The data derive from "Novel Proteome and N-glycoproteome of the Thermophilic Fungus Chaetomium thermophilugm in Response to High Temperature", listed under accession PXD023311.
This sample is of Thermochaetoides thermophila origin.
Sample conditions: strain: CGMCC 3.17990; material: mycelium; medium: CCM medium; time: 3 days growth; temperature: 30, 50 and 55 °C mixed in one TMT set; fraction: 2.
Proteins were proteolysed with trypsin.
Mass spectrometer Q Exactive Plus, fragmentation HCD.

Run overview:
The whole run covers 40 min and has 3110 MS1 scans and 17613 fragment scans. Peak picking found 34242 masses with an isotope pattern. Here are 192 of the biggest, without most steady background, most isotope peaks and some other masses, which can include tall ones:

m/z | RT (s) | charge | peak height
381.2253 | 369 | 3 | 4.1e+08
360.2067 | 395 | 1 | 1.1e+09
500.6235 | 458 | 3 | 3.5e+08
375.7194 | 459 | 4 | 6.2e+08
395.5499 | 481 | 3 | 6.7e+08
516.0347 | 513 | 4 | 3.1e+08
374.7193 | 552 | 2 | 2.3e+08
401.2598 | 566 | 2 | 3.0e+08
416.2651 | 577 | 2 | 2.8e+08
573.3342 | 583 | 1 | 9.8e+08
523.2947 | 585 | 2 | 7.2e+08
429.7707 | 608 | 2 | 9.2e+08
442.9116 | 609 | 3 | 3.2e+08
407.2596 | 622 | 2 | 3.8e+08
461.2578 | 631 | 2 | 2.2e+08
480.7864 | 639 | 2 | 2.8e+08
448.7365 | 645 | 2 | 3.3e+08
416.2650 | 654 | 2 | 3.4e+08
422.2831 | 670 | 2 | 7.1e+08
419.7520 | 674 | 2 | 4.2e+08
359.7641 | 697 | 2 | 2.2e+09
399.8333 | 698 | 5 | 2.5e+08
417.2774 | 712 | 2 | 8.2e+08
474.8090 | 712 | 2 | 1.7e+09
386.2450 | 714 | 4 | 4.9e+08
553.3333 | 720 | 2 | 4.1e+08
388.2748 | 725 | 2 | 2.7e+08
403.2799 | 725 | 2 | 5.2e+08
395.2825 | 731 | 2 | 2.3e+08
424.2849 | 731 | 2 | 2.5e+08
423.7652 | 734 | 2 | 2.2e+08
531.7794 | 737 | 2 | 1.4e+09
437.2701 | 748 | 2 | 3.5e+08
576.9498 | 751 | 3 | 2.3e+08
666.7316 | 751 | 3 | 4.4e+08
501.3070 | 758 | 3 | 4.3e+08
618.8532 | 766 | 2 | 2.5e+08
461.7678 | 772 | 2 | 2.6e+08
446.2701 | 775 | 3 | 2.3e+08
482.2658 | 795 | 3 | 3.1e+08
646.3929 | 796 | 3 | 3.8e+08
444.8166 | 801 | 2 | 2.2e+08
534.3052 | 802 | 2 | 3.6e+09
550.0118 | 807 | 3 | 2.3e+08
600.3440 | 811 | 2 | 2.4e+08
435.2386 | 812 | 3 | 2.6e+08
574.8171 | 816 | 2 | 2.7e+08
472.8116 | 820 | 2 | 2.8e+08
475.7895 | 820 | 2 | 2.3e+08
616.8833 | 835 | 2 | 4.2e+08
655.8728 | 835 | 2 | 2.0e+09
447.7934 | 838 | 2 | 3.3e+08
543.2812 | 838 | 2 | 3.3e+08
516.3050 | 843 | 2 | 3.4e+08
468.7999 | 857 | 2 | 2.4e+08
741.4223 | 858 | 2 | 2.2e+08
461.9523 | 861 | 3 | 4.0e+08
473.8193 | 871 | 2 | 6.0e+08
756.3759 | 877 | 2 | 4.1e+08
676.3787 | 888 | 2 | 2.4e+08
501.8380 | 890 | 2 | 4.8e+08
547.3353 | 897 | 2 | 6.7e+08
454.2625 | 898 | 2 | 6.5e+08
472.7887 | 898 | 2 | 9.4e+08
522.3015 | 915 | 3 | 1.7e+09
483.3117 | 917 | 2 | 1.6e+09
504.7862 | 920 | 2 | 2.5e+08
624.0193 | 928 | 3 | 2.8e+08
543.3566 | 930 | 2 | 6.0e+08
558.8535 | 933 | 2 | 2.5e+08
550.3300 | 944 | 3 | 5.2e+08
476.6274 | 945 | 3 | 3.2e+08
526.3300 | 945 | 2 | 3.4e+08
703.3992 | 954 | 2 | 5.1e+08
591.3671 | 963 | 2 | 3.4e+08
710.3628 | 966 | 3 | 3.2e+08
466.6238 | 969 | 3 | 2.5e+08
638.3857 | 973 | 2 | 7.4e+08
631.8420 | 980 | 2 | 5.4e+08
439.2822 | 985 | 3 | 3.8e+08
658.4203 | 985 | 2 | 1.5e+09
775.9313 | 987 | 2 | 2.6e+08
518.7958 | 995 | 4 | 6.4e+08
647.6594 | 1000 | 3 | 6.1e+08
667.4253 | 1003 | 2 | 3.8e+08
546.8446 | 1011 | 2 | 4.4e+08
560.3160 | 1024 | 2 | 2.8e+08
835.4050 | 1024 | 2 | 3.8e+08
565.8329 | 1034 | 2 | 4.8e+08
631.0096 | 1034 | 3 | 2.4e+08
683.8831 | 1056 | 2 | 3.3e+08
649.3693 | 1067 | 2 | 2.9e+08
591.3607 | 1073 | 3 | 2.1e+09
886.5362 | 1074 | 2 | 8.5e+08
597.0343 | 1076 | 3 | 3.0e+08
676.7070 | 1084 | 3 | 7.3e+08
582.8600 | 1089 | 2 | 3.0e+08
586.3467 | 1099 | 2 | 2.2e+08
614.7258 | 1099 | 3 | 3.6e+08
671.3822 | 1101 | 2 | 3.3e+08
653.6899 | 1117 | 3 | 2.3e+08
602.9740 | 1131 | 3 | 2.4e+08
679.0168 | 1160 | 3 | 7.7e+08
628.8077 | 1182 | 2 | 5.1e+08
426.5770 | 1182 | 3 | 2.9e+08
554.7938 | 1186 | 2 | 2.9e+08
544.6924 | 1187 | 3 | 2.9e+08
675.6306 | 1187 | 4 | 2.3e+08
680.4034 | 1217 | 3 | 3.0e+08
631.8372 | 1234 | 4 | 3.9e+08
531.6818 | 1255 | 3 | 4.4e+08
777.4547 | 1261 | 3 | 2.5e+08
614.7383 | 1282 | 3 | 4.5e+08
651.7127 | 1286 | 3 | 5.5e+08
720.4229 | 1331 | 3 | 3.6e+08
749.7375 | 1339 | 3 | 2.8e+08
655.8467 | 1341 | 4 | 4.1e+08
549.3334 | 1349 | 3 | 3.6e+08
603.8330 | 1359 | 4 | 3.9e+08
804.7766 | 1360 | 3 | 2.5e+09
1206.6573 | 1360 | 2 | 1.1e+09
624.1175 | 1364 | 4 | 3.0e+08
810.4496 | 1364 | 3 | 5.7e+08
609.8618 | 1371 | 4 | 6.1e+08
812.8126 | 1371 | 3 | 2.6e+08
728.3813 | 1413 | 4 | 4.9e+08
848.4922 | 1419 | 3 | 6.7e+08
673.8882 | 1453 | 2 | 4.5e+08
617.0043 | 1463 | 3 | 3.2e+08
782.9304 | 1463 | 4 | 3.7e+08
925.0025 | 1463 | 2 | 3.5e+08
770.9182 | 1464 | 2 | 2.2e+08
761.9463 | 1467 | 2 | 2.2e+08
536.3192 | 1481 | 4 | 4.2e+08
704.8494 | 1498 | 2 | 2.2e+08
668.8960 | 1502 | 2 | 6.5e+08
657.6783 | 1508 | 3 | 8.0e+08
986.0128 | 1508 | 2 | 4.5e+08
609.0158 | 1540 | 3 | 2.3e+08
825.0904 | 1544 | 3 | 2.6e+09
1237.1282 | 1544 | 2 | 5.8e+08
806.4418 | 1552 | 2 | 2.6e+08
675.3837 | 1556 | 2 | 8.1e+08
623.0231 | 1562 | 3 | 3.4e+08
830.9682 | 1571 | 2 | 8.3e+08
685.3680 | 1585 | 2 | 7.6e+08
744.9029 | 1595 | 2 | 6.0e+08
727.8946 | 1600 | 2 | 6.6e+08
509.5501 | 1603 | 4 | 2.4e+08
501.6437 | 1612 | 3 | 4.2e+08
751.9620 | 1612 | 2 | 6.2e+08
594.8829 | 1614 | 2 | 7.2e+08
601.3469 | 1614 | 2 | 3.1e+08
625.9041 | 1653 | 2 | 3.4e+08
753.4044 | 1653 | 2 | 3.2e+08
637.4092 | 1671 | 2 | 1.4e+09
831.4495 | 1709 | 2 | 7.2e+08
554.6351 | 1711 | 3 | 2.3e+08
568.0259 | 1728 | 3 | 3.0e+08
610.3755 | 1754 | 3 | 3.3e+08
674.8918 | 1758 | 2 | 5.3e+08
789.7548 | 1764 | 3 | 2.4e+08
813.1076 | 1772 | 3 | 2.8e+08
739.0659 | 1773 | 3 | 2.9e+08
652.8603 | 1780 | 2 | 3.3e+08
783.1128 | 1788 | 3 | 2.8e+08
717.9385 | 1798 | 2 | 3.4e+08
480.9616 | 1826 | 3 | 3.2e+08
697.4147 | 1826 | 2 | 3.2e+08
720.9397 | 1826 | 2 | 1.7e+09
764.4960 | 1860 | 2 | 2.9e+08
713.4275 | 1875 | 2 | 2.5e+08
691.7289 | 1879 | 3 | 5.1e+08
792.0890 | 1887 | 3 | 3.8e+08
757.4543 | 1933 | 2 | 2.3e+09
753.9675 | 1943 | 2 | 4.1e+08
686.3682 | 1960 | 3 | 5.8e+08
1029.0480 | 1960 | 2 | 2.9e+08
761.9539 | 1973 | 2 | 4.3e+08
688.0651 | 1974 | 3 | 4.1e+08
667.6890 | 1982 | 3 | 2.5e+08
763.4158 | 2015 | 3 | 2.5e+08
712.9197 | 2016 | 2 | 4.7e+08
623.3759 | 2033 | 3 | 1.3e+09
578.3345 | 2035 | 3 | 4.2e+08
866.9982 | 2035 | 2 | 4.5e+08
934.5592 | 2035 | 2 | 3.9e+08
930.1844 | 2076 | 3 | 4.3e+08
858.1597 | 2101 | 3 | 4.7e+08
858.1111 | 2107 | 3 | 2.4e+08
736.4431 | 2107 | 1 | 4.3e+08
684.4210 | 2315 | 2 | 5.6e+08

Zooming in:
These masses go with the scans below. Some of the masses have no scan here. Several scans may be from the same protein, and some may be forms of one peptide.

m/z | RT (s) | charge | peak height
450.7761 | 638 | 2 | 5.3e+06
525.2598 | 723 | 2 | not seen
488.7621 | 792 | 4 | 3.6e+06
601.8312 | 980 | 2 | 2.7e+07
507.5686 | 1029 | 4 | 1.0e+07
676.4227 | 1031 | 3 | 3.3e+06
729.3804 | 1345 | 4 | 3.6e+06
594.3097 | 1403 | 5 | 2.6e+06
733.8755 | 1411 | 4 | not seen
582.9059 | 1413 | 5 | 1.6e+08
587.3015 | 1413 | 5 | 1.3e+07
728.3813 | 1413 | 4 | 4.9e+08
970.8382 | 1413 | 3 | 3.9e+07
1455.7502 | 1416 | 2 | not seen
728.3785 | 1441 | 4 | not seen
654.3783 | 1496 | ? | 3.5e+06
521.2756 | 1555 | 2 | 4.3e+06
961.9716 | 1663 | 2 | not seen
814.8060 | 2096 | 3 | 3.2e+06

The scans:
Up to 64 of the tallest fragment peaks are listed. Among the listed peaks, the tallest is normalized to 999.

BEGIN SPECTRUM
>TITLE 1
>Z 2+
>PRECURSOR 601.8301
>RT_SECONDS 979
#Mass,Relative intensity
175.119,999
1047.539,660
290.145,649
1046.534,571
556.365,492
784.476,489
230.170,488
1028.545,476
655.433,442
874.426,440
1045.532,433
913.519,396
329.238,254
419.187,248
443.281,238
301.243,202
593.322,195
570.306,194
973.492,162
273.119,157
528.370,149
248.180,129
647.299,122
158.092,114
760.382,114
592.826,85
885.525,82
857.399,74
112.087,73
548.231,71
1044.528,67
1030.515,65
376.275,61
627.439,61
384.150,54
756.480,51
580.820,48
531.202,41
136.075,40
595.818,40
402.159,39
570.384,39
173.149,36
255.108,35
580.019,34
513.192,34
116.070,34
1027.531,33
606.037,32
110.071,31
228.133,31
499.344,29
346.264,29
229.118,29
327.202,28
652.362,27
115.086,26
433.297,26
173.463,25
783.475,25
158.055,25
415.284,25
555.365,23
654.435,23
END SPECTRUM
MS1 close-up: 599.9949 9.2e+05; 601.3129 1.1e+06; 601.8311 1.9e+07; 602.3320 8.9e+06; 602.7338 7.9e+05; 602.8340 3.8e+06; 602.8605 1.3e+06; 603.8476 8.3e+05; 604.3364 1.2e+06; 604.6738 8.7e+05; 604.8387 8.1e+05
Matches:
- (+229.16)-VNLVEEDR [firm, 99%]
Protein: Gamma-butyrobetaine hydroxylase-like protein (CTHT_0019990, G0S378, Chaetomium thermophilum)
Fragment matches: {"175.119": "y1", "290.145": "y2", "556.365": "b3", "784.476": "b5", "230.170": "intact tag", "1028.545": "b7", "655.433": "b4", "874.426": "y7", "913.519": "b6", "329.238": "b1", "419.187": "y3", "443.281": "b2", "301.243": "a1", "593.322": "parent-17^2", "273.119": "y2-17", "528.370": "a3", "647.299": "y5", "158.092": "y1-17", "760.382": "y6", "592.826": "parent-18^2", "885.525": "a6", "857.399": "y7-17", "112.087": "R-17 immonium", "548.231": "y4", "627.439": "a4", "756.480": "a5", "531.202": "y4-17", "402.159": "y3-17", "228.133": "internal NL", "229.118": "internal VE", "327.202": "internal NLV", "415.284": "a2"}

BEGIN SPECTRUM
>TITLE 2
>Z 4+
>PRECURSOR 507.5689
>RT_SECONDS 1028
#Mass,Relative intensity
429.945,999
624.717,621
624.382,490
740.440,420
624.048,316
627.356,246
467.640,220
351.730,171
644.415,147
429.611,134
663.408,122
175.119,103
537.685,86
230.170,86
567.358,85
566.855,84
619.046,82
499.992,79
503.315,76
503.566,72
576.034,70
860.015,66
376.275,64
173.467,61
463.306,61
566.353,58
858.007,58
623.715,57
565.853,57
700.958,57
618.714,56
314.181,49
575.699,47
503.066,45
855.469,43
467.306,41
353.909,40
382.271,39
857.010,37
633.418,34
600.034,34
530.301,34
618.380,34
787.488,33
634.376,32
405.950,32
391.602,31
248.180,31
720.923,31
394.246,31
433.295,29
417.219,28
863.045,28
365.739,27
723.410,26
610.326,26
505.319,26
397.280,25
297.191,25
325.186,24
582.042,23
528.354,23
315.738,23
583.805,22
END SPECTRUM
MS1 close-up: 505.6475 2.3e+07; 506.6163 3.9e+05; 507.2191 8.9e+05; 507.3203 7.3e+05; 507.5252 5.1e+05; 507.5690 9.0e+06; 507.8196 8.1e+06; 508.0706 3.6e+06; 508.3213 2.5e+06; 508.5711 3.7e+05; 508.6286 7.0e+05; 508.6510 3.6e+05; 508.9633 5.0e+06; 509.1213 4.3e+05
Matches:
- (+229.16)-K(+229.16)DK(+229.16)IDLPLNQR [firm, 99%]
Protein: Gamma-butyrobetaine hydroxylase-like protein (CTHT_0019990, G0S378, Chaetomium thermophilum)
Fragment matches: {"429.945": "b5^3", "740.440": "y6", "627.356": "y5", "467.640": "b6^3", "351.730": "b2^2", "644.415": "b5^2", "663.408": "y9^2", "175.119": "y1", "537.685": "b8^3", "230.170": "intact tag", "619.046": "b10^3 2nd isotope", "499.992": "b7^3", "503.315": "parent-17^4", "503.566": "parent-17^4 isotope", "576.034": "b9^3 isotope", "700.958": "b6^2", "618.714": "b10^3 isotope", "314.181": "y5^2", "575.699": "b9^3", "503.066": "parent-18^4", "855.469": "y7", "353.909": "b3^3", "530.301": "y4", "618.380": "b10^3", "391.602": "b4^3", "720.923": "y10^2", "417.219": "y3", "863.045": "b9^2", "723.410": "y6-17", "610.326": "y5-17", "325.186": "internal PLN"}

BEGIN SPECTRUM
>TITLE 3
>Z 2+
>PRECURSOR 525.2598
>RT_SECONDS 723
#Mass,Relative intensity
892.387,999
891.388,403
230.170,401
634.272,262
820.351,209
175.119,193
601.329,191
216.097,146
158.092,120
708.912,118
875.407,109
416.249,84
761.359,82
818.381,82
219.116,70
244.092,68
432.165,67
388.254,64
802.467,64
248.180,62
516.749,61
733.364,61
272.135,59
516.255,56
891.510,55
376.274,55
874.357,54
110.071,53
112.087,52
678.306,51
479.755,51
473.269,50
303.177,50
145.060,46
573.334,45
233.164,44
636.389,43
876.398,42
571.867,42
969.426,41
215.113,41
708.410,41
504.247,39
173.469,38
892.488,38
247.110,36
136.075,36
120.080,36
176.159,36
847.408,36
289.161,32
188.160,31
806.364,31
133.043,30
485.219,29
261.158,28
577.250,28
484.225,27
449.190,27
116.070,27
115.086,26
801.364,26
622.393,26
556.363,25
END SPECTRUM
Matches:
- (+229.16)-WGQC(+57.02)GGR [firm, 99%]
Protein: lytic cellulose monooxygenase (C4-dehydrogenating) (CTHT_0000930, G0RYX6, Chaetomium thermophilum)
Fragment matches: {"230.170": "intact tag", "634.272": "y6", "175.119": "y1", "601.329": "b3", "158.092": "y1-17", "875.407": "b6", "416.249": "b1", "761.359": "b4", "818.381": "b5", "432.165": "y4-17", "388.254": "a1", "516.749": "parent-17^2", "733.364": "a4", "272.135": "y3-17", "516.255": "parent-18^2", "112.087": "R-17 immonium", "473.269": "b2", "573.334": "a3", "215.113": "y2-17", "847.408": "a6", "289.161": "y3", "133.043": "C(cam) immonium", "577.250": "y5", "449.190": "y4"}

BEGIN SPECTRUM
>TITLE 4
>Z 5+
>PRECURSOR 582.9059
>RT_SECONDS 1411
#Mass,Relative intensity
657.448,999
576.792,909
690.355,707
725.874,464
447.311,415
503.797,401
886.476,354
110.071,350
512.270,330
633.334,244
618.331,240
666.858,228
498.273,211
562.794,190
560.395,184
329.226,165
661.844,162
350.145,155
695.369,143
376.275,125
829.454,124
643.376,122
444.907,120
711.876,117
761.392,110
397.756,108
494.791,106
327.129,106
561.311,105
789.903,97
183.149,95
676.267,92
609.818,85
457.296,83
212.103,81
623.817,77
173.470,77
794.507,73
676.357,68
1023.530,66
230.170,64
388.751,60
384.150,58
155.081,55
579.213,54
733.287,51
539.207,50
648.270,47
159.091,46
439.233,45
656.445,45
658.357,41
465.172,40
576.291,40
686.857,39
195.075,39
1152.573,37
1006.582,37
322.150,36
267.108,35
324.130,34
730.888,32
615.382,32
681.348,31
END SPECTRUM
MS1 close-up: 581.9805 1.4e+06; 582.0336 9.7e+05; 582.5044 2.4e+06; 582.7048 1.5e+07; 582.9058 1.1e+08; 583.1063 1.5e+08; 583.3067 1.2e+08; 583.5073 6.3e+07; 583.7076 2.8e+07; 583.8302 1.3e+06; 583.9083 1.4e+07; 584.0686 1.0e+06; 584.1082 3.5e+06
Matches:
- (+229.16)-VGAWWGHEIGGAAGPNDPDHPIAK(+229.16) [firm, 99%]
Protein: lytic cellulose monooxygenase (C4-dehydrogenating) (CTHT_0000930, G0RYX6, Chaetomium thermophilum)
Fragment matches: {"657.448": "y4", "576.792": "b8^2", "690.355": "b11^2", "725.874": "b12^2", "447.311": "y2", "503.797": "y7^2", "886.476": "b6", "110.071": "H immonium", "512.270": "b7^2", "633.334": "b9^2", "618.331": "y9^2", "666.858": "y10^2", "560.395": "y3", "329.226": "y4^2", "661.844": "b10^2", "350.145": "internal PDH", "695.369": "y11^2", "376.275": "y1", "829.454": "b5", "643.376": "b4", "444.907": "y10^3", "761.392": "b13^2", "397.756": "y5^2", "494.791": "y7-18^2", "327.129": "internal PND", "561.311": "y8^2", "789.903": "b14^2", "676.267": "internal PNDPDH", "609.818": "y9-17^2", "457.296": "b3", "212.103": "internal PN", "794.507": "y5", "1023.530": "b7", "230.170": "intact tag", "384.150": "internal GPND", "155.081": "internal GP", "539.207": "internal PNDPD", "159.091": "W immonium", "465.172": "internal DPDH", "686.857": "y11-17^2", "1152.573": "b8", "1006.582": "y7", "267.108": "internal HE", "324.130": "internal GHE", "730.888": "y12^2", "615.382": "a4", "681.348": "b11-18^2"}

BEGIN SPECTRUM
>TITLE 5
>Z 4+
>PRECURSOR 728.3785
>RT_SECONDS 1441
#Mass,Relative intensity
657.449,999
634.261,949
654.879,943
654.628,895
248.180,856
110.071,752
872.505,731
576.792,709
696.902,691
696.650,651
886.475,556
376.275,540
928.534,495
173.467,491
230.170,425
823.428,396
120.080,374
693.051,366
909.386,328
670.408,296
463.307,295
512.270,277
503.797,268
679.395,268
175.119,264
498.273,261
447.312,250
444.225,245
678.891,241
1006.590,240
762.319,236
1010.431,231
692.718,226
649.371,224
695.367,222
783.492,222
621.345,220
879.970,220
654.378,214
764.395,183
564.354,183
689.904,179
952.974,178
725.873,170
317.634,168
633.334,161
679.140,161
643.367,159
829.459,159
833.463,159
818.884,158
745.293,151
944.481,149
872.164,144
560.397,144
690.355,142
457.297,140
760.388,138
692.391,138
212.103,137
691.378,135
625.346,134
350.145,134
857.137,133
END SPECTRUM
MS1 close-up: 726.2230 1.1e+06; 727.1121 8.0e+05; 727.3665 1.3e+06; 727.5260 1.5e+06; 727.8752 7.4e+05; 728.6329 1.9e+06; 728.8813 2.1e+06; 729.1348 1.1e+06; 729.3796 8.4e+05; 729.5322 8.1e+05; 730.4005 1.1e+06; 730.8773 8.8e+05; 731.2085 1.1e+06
Same neutral mass as scan 4, at another charge. Shared peaks include that scan's b12^2, y1, y2, y3, y4, y7, y7^2 and y11^2.
Matches:
- (+229.16)-VGAWWGHEIGGAAGPNDPDHPIAK(+229.16) [firm, 99%]
Protein: lytic cellulose monooxygenase (C4-dehydrogenating) (CTHT_0000930, G0RYX6, Chaetomium thermophilum)
Fragment matches: {"657.449": "y4", "110.071": "H immonium", "576.792": "b8^2", "886.475": "b6", "376.275": "y1", "230.170": "intact tag", "823.428": "y15^2", "512.270": "b7^2", "503.797": "y7^2", "447.312": "y2", "1006.590": "y7", "695.367": "y11^2", "879.970": "y16^2", "952.974": "b17^2", "725.873": "b12^2", "633.334": "b9^2", "829.459": "b5", "944.481": "y17^2", "560.397": "y3", "690.355": "b11^2", "457.297": "b3", "350.145": "internal PDH"}

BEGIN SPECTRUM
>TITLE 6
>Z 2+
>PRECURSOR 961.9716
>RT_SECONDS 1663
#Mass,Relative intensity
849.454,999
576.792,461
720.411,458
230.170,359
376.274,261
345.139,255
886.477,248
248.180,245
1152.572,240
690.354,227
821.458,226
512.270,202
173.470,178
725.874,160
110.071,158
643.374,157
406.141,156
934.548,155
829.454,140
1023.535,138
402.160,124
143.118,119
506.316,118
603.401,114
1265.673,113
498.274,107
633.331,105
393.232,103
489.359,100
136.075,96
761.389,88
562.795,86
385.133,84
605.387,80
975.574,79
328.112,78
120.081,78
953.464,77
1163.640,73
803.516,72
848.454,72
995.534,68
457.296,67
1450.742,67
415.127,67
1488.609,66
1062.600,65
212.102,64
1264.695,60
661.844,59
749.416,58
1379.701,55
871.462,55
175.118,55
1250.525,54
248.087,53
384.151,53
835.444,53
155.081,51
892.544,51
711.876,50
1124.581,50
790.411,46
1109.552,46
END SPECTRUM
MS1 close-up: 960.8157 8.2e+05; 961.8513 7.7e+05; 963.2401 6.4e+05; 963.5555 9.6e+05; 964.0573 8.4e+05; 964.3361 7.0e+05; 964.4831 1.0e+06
Compared with scan 5, the neutral mass is about 987.56 Da lighter. Recurring here: scan 5's b3, b5, b6, b8^2, b9^2, b11^2 and b12^2.
Matches:
- (+229.16)-VGAWWGHEIGGAAGPND [firm, 99%]
Protein: lytic cellulose monooxygenase (C4-dehydrogenating) (CTHT_0000930, G0RYX6, Chaetomium thermophilum)
Fragment matches: {"576.792": "b8^2", "230.170": "intact tag", "345.139": "y3", "886.477": "b6", "1152.572": "b8", "690.354": "b11^2", "725.874": "b12^2", "110.071": "H immonium", "643.374": "b4", "829.454": "b5", "1023.535": "b7", "402.160": "y4", "633.331": "b9^2", "761.389": "b13^2", "385.133": "y4-17", "328.112": "y3-17", "953.464": "parent-17^2", "995.534": "a7", "457.296": "b3", "1450.742": "b12", "661.844": "b10^2", "1379.701": "b11", "248.087": "y2", "384.151": "y4-18", "1124.581": "a8"}

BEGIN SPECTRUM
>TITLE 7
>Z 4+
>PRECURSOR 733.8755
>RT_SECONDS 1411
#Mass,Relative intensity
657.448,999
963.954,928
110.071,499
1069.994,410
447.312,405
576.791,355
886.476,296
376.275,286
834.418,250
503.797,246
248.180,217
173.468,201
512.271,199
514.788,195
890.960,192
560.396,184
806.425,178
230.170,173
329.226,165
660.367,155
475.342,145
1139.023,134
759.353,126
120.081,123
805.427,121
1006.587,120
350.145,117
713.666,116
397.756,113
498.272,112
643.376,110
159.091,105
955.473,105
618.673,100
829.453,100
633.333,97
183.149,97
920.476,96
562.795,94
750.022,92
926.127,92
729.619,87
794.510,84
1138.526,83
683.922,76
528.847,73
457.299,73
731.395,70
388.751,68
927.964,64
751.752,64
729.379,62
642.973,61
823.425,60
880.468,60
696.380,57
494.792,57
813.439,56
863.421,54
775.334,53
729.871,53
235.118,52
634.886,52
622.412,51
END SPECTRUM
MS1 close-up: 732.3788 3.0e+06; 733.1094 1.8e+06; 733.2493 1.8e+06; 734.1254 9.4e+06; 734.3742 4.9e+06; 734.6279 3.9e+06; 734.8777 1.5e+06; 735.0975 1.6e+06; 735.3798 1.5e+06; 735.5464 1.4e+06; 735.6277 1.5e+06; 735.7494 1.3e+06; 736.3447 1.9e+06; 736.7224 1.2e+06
Relative to scan 4, this peptide measures about 21.98 Da heavier. The peaks in common include scan 4's y2, y3, y4, y4^2, y5, y5^2, y7 and y7^2.
Matches:
- (+229.16)-VGAWWGHEIGGAAGPNDPDHPIAK(+229.16), carrying a sodium ion in place of a proton (+21.982 Da) at an undetermined site [good, 90%]
Protein: lytic cellulose monooxygenase (C4-dehydrogenating) (CTHT_0000930, G0RYX6, Chaetomium thermophilum)
Fragment matches: {"657.448": "y4", "963.954": "b17^2", "110.071": "H immonium", "1069.994": "b19^2", "447.312": "y2", "576.791": "b8^2", "886.476": "b6", "376.275": "y1", "834.418": "y15^2", "503.797": "y7^2", "512.271": "b7^2", "890.960": "y16^2", "560.396": "y3", "230.170": "intact tag", "329.226": "y4^2", "1139.023": "b20^2 isotope", "759.353": "b20^3", "1006.587": "y7", "350.145": "internal PDH", "397.756": "y5^2", "643.376": "b4", "159.091": "W immonium", "955.473": "y17^2", "829.453": "b5", "633.333": "b9^2", "729.619": "parent-17^4", "794.510": "y5", "1138.526": "b20^2", "457.299": "b3", "729.379": "parent-18^4", "494.792": "y7-18^2", "729.871": "parent-17^4 isotope", "235.118": "internal HP"}

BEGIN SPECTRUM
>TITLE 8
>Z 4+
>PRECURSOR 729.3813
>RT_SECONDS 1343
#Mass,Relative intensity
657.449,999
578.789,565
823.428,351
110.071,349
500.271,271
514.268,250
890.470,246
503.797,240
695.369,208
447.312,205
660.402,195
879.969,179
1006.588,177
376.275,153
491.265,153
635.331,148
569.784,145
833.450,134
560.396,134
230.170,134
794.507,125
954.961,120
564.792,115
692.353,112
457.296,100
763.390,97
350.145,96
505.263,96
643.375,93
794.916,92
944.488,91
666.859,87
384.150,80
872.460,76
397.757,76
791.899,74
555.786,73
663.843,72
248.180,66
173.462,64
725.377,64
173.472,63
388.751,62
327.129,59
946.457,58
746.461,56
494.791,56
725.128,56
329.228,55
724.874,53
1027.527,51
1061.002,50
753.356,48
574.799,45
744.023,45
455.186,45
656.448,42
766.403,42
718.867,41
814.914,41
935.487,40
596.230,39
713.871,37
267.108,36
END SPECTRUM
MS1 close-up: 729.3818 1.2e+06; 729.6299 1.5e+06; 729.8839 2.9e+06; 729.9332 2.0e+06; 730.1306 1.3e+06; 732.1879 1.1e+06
Compared with scan 4, this peptide measures about 4.00 Da heavier. Shared peaks include that scan's y4, y4^2, y5, y5^2, y7, y7^2, y10^2 and y11^2. Moved by the same mass, divided by the ion's charge: that scan's b5 to 833.450, b6 to 890.470, b7 to 1027.527, b7^2 to 514.268, b8^2 to 578.789.
Matches:
- (+229.16)-VGAWW(+3.99)GHEIGGAAGPNDPDHPIAK(+229.16) [good, 85%]
- other [speculative, 15%]
Protein: lytic cellulose monooxygenase (C4-dehydrogenating) (CTHT_0000930, G0RYX6, Chaetomium thermophilum)
Fragment matches: {"657.449": "y4", "578.789": "b8^2", "823.428": "y15^2", "110.071": "H immonium", "514.268": "b7^2", "890.470": "b6", "503.797": "y7^2", "695.369": "y11^2", "447.312": "y2", "879.969": "y16^2", "1006.588": "y7", "376.275": "y1", "635.331": "b9^2", "569.784": "b8-18^2", "833.450": "b5", "560.396": "y3", "230.170": "intact tag", "794.507": "y5", "954.961": "b17^2", "692.353": "b11^2", "457.296": "b3", "763.390": "b13^2", "350.145": "internal PDH", "505.263": "b7-18^2", "643.375": "b4", "794.916": "y14^2", "944.488": "y17^2", "666.859": "y10^2", "384.150": "internal GPND", "872.460": "b6-18", "397.757": "y5^2", "791.899": "b14^2", "663.843": "b10^2", "725.377": "parent-17^4 isotope", "327.129": "internal PND", "946.457": "b17-17^2", "494.791": "y7-18^2", "725.128": "parent-17^4", "329.228": "y4^2", "724.874": "parent-18^4", "1027.527": "b7", "1061.002": "b19^2", "753.356": "b20^3", "766.403": "y13^2", "718.867": "b12-18^2", "814.914": "y15-17^2", "935.487": "y17-18^2", "267.108": "internal HE"}

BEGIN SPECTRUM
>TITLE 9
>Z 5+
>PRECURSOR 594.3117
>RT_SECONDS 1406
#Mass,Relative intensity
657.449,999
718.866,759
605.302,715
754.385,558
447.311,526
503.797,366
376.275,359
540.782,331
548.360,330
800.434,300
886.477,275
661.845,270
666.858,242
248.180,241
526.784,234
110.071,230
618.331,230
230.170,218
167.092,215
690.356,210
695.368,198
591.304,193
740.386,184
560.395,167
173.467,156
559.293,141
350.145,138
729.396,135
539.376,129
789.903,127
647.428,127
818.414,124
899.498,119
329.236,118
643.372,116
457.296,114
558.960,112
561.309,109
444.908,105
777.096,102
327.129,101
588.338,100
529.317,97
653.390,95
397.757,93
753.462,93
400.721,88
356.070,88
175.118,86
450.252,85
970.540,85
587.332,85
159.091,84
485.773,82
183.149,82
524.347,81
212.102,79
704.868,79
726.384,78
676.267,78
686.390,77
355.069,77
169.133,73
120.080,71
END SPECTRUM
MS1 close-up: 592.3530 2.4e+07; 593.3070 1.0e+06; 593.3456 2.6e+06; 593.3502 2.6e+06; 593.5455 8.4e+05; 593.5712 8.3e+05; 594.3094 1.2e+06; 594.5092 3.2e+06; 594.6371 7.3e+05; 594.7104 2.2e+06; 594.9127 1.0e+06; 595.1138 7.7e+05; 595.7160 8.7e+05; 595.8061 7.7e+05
Against scan 4, this peptide measures about 57.03 Da heavier. Shared peaks include scan 4's y4, y5^2, y7^2, y8^2, y9^2, y10^2, y10^3 and y11^2. Moved by the same mass, divided by the ion's charge: that scan's b7^2 to 540.782, b8^2 to 605.302, b9^2 to 661.845, b10^2 to 690.356, b11^2 to 718.866.
Matches:
- (+229.16)-VGAWWGH(+57.02)EIGGAAGPNDPDHPIAK(+229.16) [fair, 70%]
- other [speculative, 30%]
Protein: lytic cellulose monooxygenase (C4-dehydrogenating) (CTHT_0000930, G0RYX6, Chaetomium thermophilum), if the peptide is right
Fragment matches: {"657.449": "y4", "718.866": "b11^2", "605.302": "b8^2", "754.385": "b12^2", "447.311": "y2", "503.797": "y7^2", "376.275": "y1", "540.782": "b7^2", "886.477": "b6", "661.845": "b9^2", "666.858": "y10^2", "110.071": "H immonium", "618.331": "y9^2", "230.170": "intact tag", "690.356": "b10^2", "695.368": "y11^2", "560.395": "y3", "350.145": "internal PDH", "789.903": "b13^2", "818.414": "b14^2", "329.236": "b1", "643.372": "b4", "457.296": "b3", "561.309": "y8^2", "444.908": "y10^3", "327.129": "internal PND", "397.757": "y5^2", "159.091": "W immonium", "212.102": "internal PN", "676.267": "internal PNDPDH"}

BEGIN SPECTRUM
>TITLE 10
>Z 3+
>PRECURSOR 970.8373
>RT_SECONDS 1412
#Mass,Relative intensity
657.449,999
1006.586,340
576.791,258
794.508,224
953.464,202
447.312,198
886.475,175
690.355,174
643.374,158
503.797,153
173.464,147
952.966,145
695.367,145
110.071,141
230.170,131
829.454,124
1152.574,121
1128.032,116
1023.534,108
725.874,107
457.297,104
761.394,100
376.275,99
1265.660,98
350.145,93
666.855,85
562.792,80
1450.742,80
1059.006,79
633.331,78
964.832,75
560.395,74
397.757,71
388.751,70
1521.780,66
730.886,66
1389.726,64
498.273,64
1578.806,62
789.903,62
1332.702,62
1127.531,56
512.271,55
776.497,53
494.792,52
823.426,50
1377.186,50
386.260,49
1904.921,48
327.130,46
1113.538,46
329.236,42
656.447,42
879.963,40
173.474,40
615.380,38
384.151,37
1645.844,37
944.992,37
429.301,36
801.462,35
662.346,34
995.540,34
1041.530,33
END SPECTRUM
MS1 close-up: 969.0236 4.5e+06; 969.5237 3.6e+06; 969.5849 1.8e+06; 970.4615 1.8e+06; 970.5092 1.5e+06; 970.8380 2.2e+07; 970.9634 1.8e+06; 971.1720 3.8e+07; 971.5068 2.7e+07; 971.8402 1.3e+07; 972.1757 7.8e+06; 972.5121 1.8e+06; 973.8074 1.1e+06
Same neutral mass as scan 4, at another charge and at about the same time. Shared peaks include that scan's y4, y5, y5^2, y7, y7^2, y10^2, y11^2 and y12^2.
Matches:
- (+229.16)-VGAWWGHEIGGAAGPNDPDHPIAK(+229.16) [firm, 99%]
Protein: lytic cellulose monooxygenase (C4-dehydrogenating) (CTHT_0000930, G0RYX6, Chaetomium thermophilum)
Fragment matches: {"657.449": "y4", "1006.586": "y7", "576.791": "b8^2", "794.508": "y5", "953.464": "b17^2 isotope", "447.312": "y2", "886.475": "b6", "690.355": "b11^2", "643.374": "b4", "503.797": "y7^2", "952.966": "b17^2", "695.367": "y11^2", "110.071": "H immonium", "230.170": "intact tag", "829.454": "b5", "1152.574": "b8", "1128.032": "b20^2 isotope", "1023.534": "b7", "725.874": "b12^2", "457.297": "b3", "761.394": "b13^2", "376.275": "y1", "1265.660": "b9", "350.145": "internal PDH", "666.855": "y10^2", "1450.742": "b12", "1059.006": "b19^2", "633.331": "b9^2", "964.832": "parent-18^3", "560.395": "y3", "397.757": "y5^2", "1521.780": "b13", "730.886": "y12^2", "1389.726": "y11", "1578.806": "b14", "789.903": "b14^2", "1332.702": "y10", "1127.531": "b20^2", "512.271": "b7^2", "494.792": "y7-18^2", "823.426": "y15^2", "386.260": "b2", "1904.921": "b17", "327.130": "internal PND", "329.236": "b1", "879.963": "y16^2", "615.380": "a4", "384.151": "internal GPND", "1645.844": "y15", "429.301": "a3", "801.462": "a5", "995.540": "a7", "1041.530": "y19^2"}

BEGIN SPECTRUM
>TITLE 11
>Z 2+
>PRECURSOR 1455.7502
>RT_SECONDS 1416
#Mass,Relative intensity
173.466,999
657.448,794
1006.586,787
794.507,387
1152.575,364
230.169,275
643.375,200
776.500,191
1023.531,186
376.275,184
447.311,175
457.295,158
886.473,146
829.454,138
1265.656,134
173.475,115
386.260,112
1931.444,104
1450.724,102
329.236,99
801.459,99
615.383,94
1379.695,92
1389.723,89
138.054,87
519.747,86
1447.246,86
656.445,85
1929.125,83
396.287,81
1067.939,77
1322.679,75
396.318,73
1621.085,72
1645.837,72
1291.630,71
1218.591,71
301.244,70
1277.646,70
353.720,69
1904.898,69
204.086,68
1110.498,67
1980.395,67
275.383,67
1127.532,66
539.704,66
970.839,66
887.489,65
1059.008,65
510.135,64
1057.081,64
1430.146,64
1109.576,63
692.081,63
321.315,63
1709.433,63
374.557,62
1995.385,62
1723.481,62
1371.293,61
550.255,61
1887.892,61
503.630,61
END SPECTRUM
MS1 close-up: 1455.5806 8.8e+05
The same neutral mass as scan 5, at another charge and at about the same time. Shared peaks include scan 5's b3, b5, b6, y1, y2, y4 and y7.
Matches:
- (+229.16)-VGAWWGHEIGGAAGPNDPDHPIAK(+229.16) [firm, 99%]
Protein: lytic cellulose monooxygenase (C4-dehydrogenating) (CTHT_0000930, G0RYX6, Chaetomium thermophilum)
Fragment matches: {"657.448": "y4", "1006.586": "y7", "794.507": "y5", "1152.575": "b8", "230.169": "intact tag", "643.375": "b4", "1023.531": "b7", "376.275": "y1", "447.311": "y2", "457.295": "b3", "886.473": "b6", "829.454": "b5", "1265.656": "b9", "386.260": "b2", "1450.724": "b12", "329.236": "b1", "801.459": "a5", "615.383": "a4", "1379.695": "b11", "1389.723": "y11", "1447.246": "parent-17^2", "1322.679": "b10", "1645.837": "y15", "1291.630": "y23^2", "1218.591": "y21-18^2", "301.244": "a1", "1904.898": "b17", "1127.532": "b20^2", "1059.008": "b19^2", "1887.892": "b17-17"}

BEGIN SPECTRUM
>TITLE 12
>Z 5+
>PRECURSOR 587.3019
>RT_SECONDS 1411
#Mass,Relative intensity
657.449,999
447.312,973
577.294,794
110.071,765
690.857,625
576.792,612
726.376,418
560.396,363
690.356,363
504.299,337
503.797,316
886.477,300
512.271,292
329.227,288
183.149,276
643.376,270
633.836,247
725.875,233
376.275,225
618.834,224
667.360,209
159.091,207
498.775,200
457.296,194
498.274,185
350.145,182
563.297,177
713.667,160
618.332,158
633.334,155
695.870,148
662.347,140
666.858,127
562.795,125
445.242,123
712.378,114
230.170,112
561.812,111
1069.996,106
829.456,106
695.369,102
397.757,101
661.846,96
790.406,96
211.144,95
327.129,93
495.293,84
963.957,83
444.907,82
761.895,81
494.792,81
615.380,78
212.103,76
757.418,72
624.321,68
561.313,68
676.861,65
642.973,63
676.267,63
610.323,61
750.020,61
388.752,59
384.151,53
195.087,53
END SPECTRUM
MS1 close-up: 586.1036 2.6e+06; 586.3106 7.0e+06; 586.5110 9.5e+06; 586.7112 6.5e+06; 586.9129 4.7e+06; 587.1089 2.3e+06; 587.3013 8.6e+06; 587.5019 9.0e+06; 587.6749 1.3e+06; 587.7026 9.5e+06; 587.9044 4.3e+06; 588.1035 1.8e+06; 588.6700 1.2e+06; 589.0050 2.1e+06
Same neutral mass and time as scan 7, whose b17^2, b19^2, y2, y3, y4, y4^2, y5^2 and y7^2 recur. So this is probably the same peptide, though this scan can't settle it alone.
Matches: unassigned

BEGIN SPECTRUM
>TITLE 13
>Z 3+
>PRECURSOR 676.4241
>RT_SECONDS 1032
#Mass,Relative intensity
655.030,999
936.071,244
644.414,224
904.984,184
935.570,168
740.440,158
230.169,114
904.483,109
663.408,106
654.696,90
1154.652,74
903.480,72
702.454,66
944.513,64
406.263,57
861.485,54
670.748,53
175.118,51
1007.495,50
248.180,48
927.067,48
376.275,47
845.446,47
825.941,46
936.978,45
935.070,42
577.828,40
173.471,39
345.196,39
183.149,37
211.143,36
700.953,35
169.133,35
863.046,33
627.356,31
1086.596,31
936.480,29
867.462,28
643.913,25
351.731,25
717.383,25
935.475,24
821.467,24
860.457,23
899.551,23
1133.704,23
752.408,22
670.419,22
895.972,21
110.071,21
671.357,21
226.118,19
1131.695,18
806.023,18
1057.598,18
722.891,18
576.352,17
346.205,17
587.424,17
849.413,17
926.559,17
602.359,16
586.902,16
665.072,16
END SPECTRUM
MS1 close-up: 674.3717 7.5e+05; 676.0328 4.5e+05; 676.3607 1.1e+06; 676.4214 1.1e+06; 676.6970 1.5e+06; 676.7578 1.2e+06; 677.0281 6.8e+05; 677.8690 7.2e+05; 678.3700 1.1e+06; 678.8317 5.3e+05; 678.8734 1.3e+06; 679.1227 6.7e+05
Same neutral mass as scan 2, in a different charge state and at about the same time. Recurring here: that scan's b2^2, b5^2, b6^2, b9^2, y1, y5, y6 and y9^2.
Matches:
- (+229.16)-K(+229.16)DK(+229.16)IDLPLNQR [firm, 99%]
Protein: Gamma-butyrobetaine hydroxylase-like protein (CTHT_0019990, G0S378, Chaetomium thermophilum)
Fragment matches: {"644.414": "b5^2", "740.440": "y6", "230.169": "intact tag", "663.408": "y9^2", "702.454": "b2", "670.748": "parent-17^3", "175.118": "y1", "927.067": "b10^2", "700.953": "b6^2", "863.046": "b9^2", "627.356": "y5", "351.731": "b2^2", "670.419": "parent-18^3", "806.023": "b8^2", "587.424": "b1", "586.902": "b4^2"}

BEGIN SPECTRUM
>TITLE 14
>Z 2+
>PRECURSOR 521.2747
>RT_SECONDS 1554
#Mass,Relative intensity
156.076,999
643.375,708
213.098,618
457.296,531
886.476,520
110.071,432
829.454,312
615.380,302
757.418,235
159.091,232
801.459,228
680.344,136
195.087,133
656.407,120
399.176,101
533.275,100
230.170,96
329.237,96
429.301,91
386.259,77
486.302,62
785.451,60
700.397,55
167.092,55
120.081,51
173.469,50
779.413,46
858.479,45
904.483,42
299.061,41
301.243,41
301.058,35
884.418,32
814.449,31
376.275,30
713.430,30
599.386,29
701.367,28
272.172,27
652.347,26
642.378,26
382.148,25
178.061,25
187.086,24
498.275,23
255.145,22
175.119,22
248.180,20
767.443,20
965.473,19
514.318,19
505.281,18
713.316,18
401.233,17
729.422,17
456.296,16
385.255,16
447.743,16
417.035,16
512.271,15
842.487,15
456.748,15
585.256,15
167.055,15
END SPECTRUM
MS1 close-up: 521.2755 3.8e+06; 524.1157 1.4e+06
Relative to scan 6, the neutral mass is about 881.39 Da lighter. Recurring here: scan 6's b3, b4, b5 and b6.
Matches:
- (+229.16)-VGAWWGH [firm, 99%]
Protein: lytic cellulose monooxygenase (C4-dehydrogenating) (CTHT_0000930, G0RYX6, Chaetomium thermophilum)
Fragment matches: {"156.076": "y1", "643.375": "b4", "213.098": "y2", "457.296": "b3", "886.476": "b6", "110.071": "H immonium", "829.454": "b5", "615.380": "a4", "159.091": "W immonium", "801.459": "a5", "195.087": "y2-18", "399.176": "y3", "230.170": "intact tag", "329.237": "b1", "429.301": "a3", "386.259": "b2", "858.479": "a6", "301.243": "a1", "713.316": "y6", "512.271": "parent-18^2", "585.256": "y4"}

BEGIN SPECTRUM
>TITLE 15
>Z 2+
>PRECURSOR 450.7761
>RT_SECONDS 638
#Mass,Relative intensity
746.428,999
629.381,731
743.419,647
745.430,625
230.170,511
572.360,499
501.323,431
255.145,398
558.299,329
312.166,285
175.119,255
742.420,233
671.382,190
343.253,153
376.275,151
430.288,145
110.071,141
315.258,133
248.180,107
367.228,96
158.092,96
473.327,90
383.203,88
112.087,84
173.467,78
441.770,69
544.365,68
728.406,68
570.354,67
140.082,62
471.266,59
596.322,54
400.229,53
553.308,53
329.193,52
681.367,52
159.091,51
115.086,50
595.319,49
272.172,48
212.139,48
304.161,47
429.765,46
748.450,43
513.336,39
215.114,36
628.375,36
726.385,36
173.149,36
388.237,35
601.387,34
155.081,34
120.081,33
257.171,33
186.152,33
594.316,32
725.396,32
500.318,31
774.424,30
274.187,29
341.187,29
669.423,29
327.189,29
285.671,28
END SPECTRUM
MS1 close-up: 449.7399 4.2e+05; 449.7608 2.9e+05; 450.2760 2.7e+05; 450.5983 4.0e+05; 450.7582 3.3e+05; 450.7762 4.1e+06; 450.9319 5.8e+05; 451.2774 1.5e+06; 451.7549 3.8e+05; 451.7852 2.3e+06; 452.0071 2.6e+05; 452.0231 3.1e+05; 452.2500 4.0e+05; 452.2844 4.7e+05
Matches:
- (+229.16)-LSAAGPR [firm, 99%]
Protein: Pre-mRNA-splicing factor PRP46 (CTHT_0008910, G0S066, Chaetomium thermophilum)
Fragment matches: {"629.381": "b5", "230.170": "intact tag", "572.360": "b4", "501.323": "b3", "255.145": "y2-17", "558.299": "y6", "312.166": "y3-17", "175.119": "y1", "343.253": "b1", "430.288": "b2", "315.258": "a1", "158.092": "y1-17", "473.327": "a3", "383.203": "y4-17", "112.087": "R-17 immonium", "441.770": "parent-18^2", "544.365": "a4", "471.266": "y5", "400.229": "y4", "329.193": "y3", "272.172": "y2", "601.387": "a5", "155.081": "internal GP"}

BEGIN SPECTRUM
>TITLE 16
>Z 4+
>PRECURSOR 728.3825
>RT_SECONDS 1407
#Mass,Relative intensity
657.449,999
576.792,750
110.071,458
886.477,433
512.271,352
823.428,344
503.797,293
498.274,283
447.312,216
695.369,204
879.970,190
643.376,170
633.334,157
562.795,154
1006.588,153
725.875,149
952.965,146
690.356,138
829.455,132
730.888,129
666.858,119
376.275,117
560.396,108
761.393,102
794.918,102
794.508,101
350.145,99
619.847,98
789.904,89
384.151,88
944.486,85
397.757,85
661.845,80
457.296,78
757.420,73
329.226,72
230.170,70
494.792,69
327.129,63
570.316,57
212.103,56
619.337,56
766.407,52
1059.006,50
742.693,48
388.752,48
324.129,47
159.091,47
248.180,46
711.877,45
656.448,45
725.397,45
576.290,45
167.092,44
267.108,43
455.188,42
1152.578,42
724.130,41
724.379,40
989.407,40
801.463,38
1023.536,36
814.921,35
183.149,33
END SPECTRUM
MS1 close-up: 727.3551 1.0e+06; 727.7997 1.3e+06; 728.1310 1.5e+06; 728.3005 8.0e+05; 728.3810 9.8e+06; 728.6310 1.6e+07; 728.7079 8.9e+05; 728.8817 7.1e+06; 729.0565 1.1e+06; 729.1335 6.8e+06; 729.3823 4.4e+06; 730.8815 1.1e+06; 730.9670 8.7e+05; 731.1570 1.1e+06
The same neutral mass as scan 4, in a different charge state and at about the same time. The peaks in common include that scan's y4^2, y5, y5^2, y7, y7^2, y10^2, y11^2 and y12^2.
Matches:
- (+229.16)-VGAWWGHEIGGAAGPNDPDHPIAK(+229.16) [firm, 99%]
Protein: lytic cellulose monooxygenase (C4-dehydrogenating) (CTHT_0000930, G0RYX6, Chaetomium thermophilum)
Fragment matches: {"657.449": "y4", "576.792": "b8^2", "110.071": "H immonium", "886.477": "b6", "512.271": "b7^2", "823.428": "y15^2", "503.797": "y7^2", "447.312": "y2", "695.369": "y11^2", "879.970": "y16^2", "643.376": "b4", "633.334": "b9^2", "1006.588": "y7", "725.875": "b12^2", "952.965": "b17^2", "690.356": "b11^2", "829.455": "b5", "730.888": "y12^2", "666.858": "y10^2", "376.275": "y1", "560.396": "y3", "761.393": "b13^2", "794.918": "y14^2", "794.508": "y5", "350.145": "internal PDH", "789.904": "b14^2", "384.151": "internal GPND", "944.486": "y17^2", "397.757": "y5^2", "661.845": "b10^2", "457.296": "b3", "329.226": "y4^2", "230.170": "intact tag", "494.792": "y7-18^2", "327.129": "internal PND", "212.103": "internal PN", "766.407": "y13^2", "1059.006": "b19^2", "324.129": "internal GHE", "159.091": "W immonium", "267.108": "internal HE", "1152.578": "b8", "724.130": "parent-17^4", "724.379": "parent-17^4 isotope", "801.463": "a5", "1023.536": "b7", "814.921": "y15-17^2"}

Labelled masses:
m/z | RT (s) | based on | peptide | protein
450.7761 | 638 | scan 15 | (+229.16)-LSAAGPR | Pre-mRNA-splicing factor PRP46 (G0S066)
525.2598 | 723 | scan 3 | (+229.16)-WGQC(+57.02)GGR | lytic cellulose monooxygenase (C4-dehydrogenating) (G0RYX6)
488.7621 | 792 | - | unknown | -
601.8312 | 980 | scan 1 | (+229.16)-VNLVEEDR | Gamma-butyrobetaine hydroxylase-like protein (G0S378)
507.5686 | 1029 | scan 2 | (+229.16)-K(+229.16)DK(+229.16)IDLPLNQR | Gamma-butyrobetaine hydroxylase-like protein (G0S378)
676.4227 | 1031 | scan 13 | (+229.16)-K(+229.16)DK(+229.16)IDLPLNQR | Gamma-butyrobetaine hydroxylase-like protein (G0S378)
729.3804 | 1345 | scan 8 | (+229.16)-VGAWW(+3.99)GHEIGGAAGPNDPDHPIAK(+229.16) | lytic cellulose monooxygenase (C4-dehydrogenating) (G0RYX6)
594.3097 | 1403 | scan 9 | (+229.16)-VGAWWGH(+57.02)EIGGAAGPNDPDHPIAK(+229.16) (uncertain) | lytic cellulose monooxygenase (C4-dehydrogenating) (G0RYX6), if the peptide is right
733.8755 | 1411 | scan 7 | (+229.16)-VGAWWGHEIGGAAGPNDPDHPIAK(+229.16), carrying a sodium ion in place of a proton (+21.982 Da) at an undetermined site | lytic cellulose monooxygenase (C4-dehydrogenating) (G0RYX6)
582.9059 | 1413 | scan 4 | (+229.16)-VGAWWGHEIGGAAGPNDPDHPIAK(+229.16) | lytic cellulose monooxygenase (C4-dehydrogenating) (G0RYX6)
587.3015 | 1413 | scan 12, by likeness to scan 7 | (+229.16)-VGAWWGHEIGGAAGPNDPDHPIAK(+229.16) plus a sodium ion in place of a proton (+21.982 Da), site not determined | lytic cellulose monooxygenase (C4-dehydrogenating) (G0RYX6)
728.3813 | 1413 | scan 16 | (+229.16)-VGAWWGHEIGGAAGPNDPDHPIAK(+229.16) | lytic cellulose monooxygenase (C4-dehydrogenating) (G0RYX6)
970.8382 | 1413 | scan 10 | (+229.16)-VGAWWGHEIGGAAGPNDPDHPIAK(+229.16) | lytic cellulose monooxygenase (C4-dehydrogenating) (G0RYX6)
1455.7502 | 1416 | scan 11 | (+229.16)-VGAWWGHEIGGAAGPNDPDHPIAK(+229.16) | lytic cellulose monooxygenase (C4-dehydrogenating) (G0RYX6)
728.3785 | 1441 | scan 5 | (+229.16)-VGAWWGHEIGGAAGPNDPDHPIAK(+229.16) | lytic cellulose monooxygenase (C4-dehydrogenating) (G0RYX6)
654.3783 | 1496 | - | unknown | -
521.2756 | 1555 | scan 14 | (+229.16)-VGAWWGH | lytic cellulose monooxygenase (C4-dehydrogenating) (G0RYX6)
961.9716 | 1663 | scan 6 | (+229.16)-VGAWWGHEIGGAAGPND | lytic cellulose monooxygenase (C4-dehydrogenating) (G0RYX6)
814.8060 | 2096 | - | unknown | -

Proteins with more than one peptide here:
- Scans 1, 2 and 13: 2 peptides of Gamma-butyrobetaine hydroxylase-like protein (CTHT_0019990, G0S378, Chaetomium thermophilum). These scans cover residues 121-131 and 570-577 of its 617 residues.
- Scans 3, 4, 5, 6, 7, 8, 10, 11, 14 and 16: 4 peptides of lytic cellulose monooxygenase (C4-dehydrogenating) (CTHT_0000930, G0RYX6, Chaetomium thermophilum). These scans cover residues 74-97 and 278-284 of its 309 residues. Scan 9 may belong here too.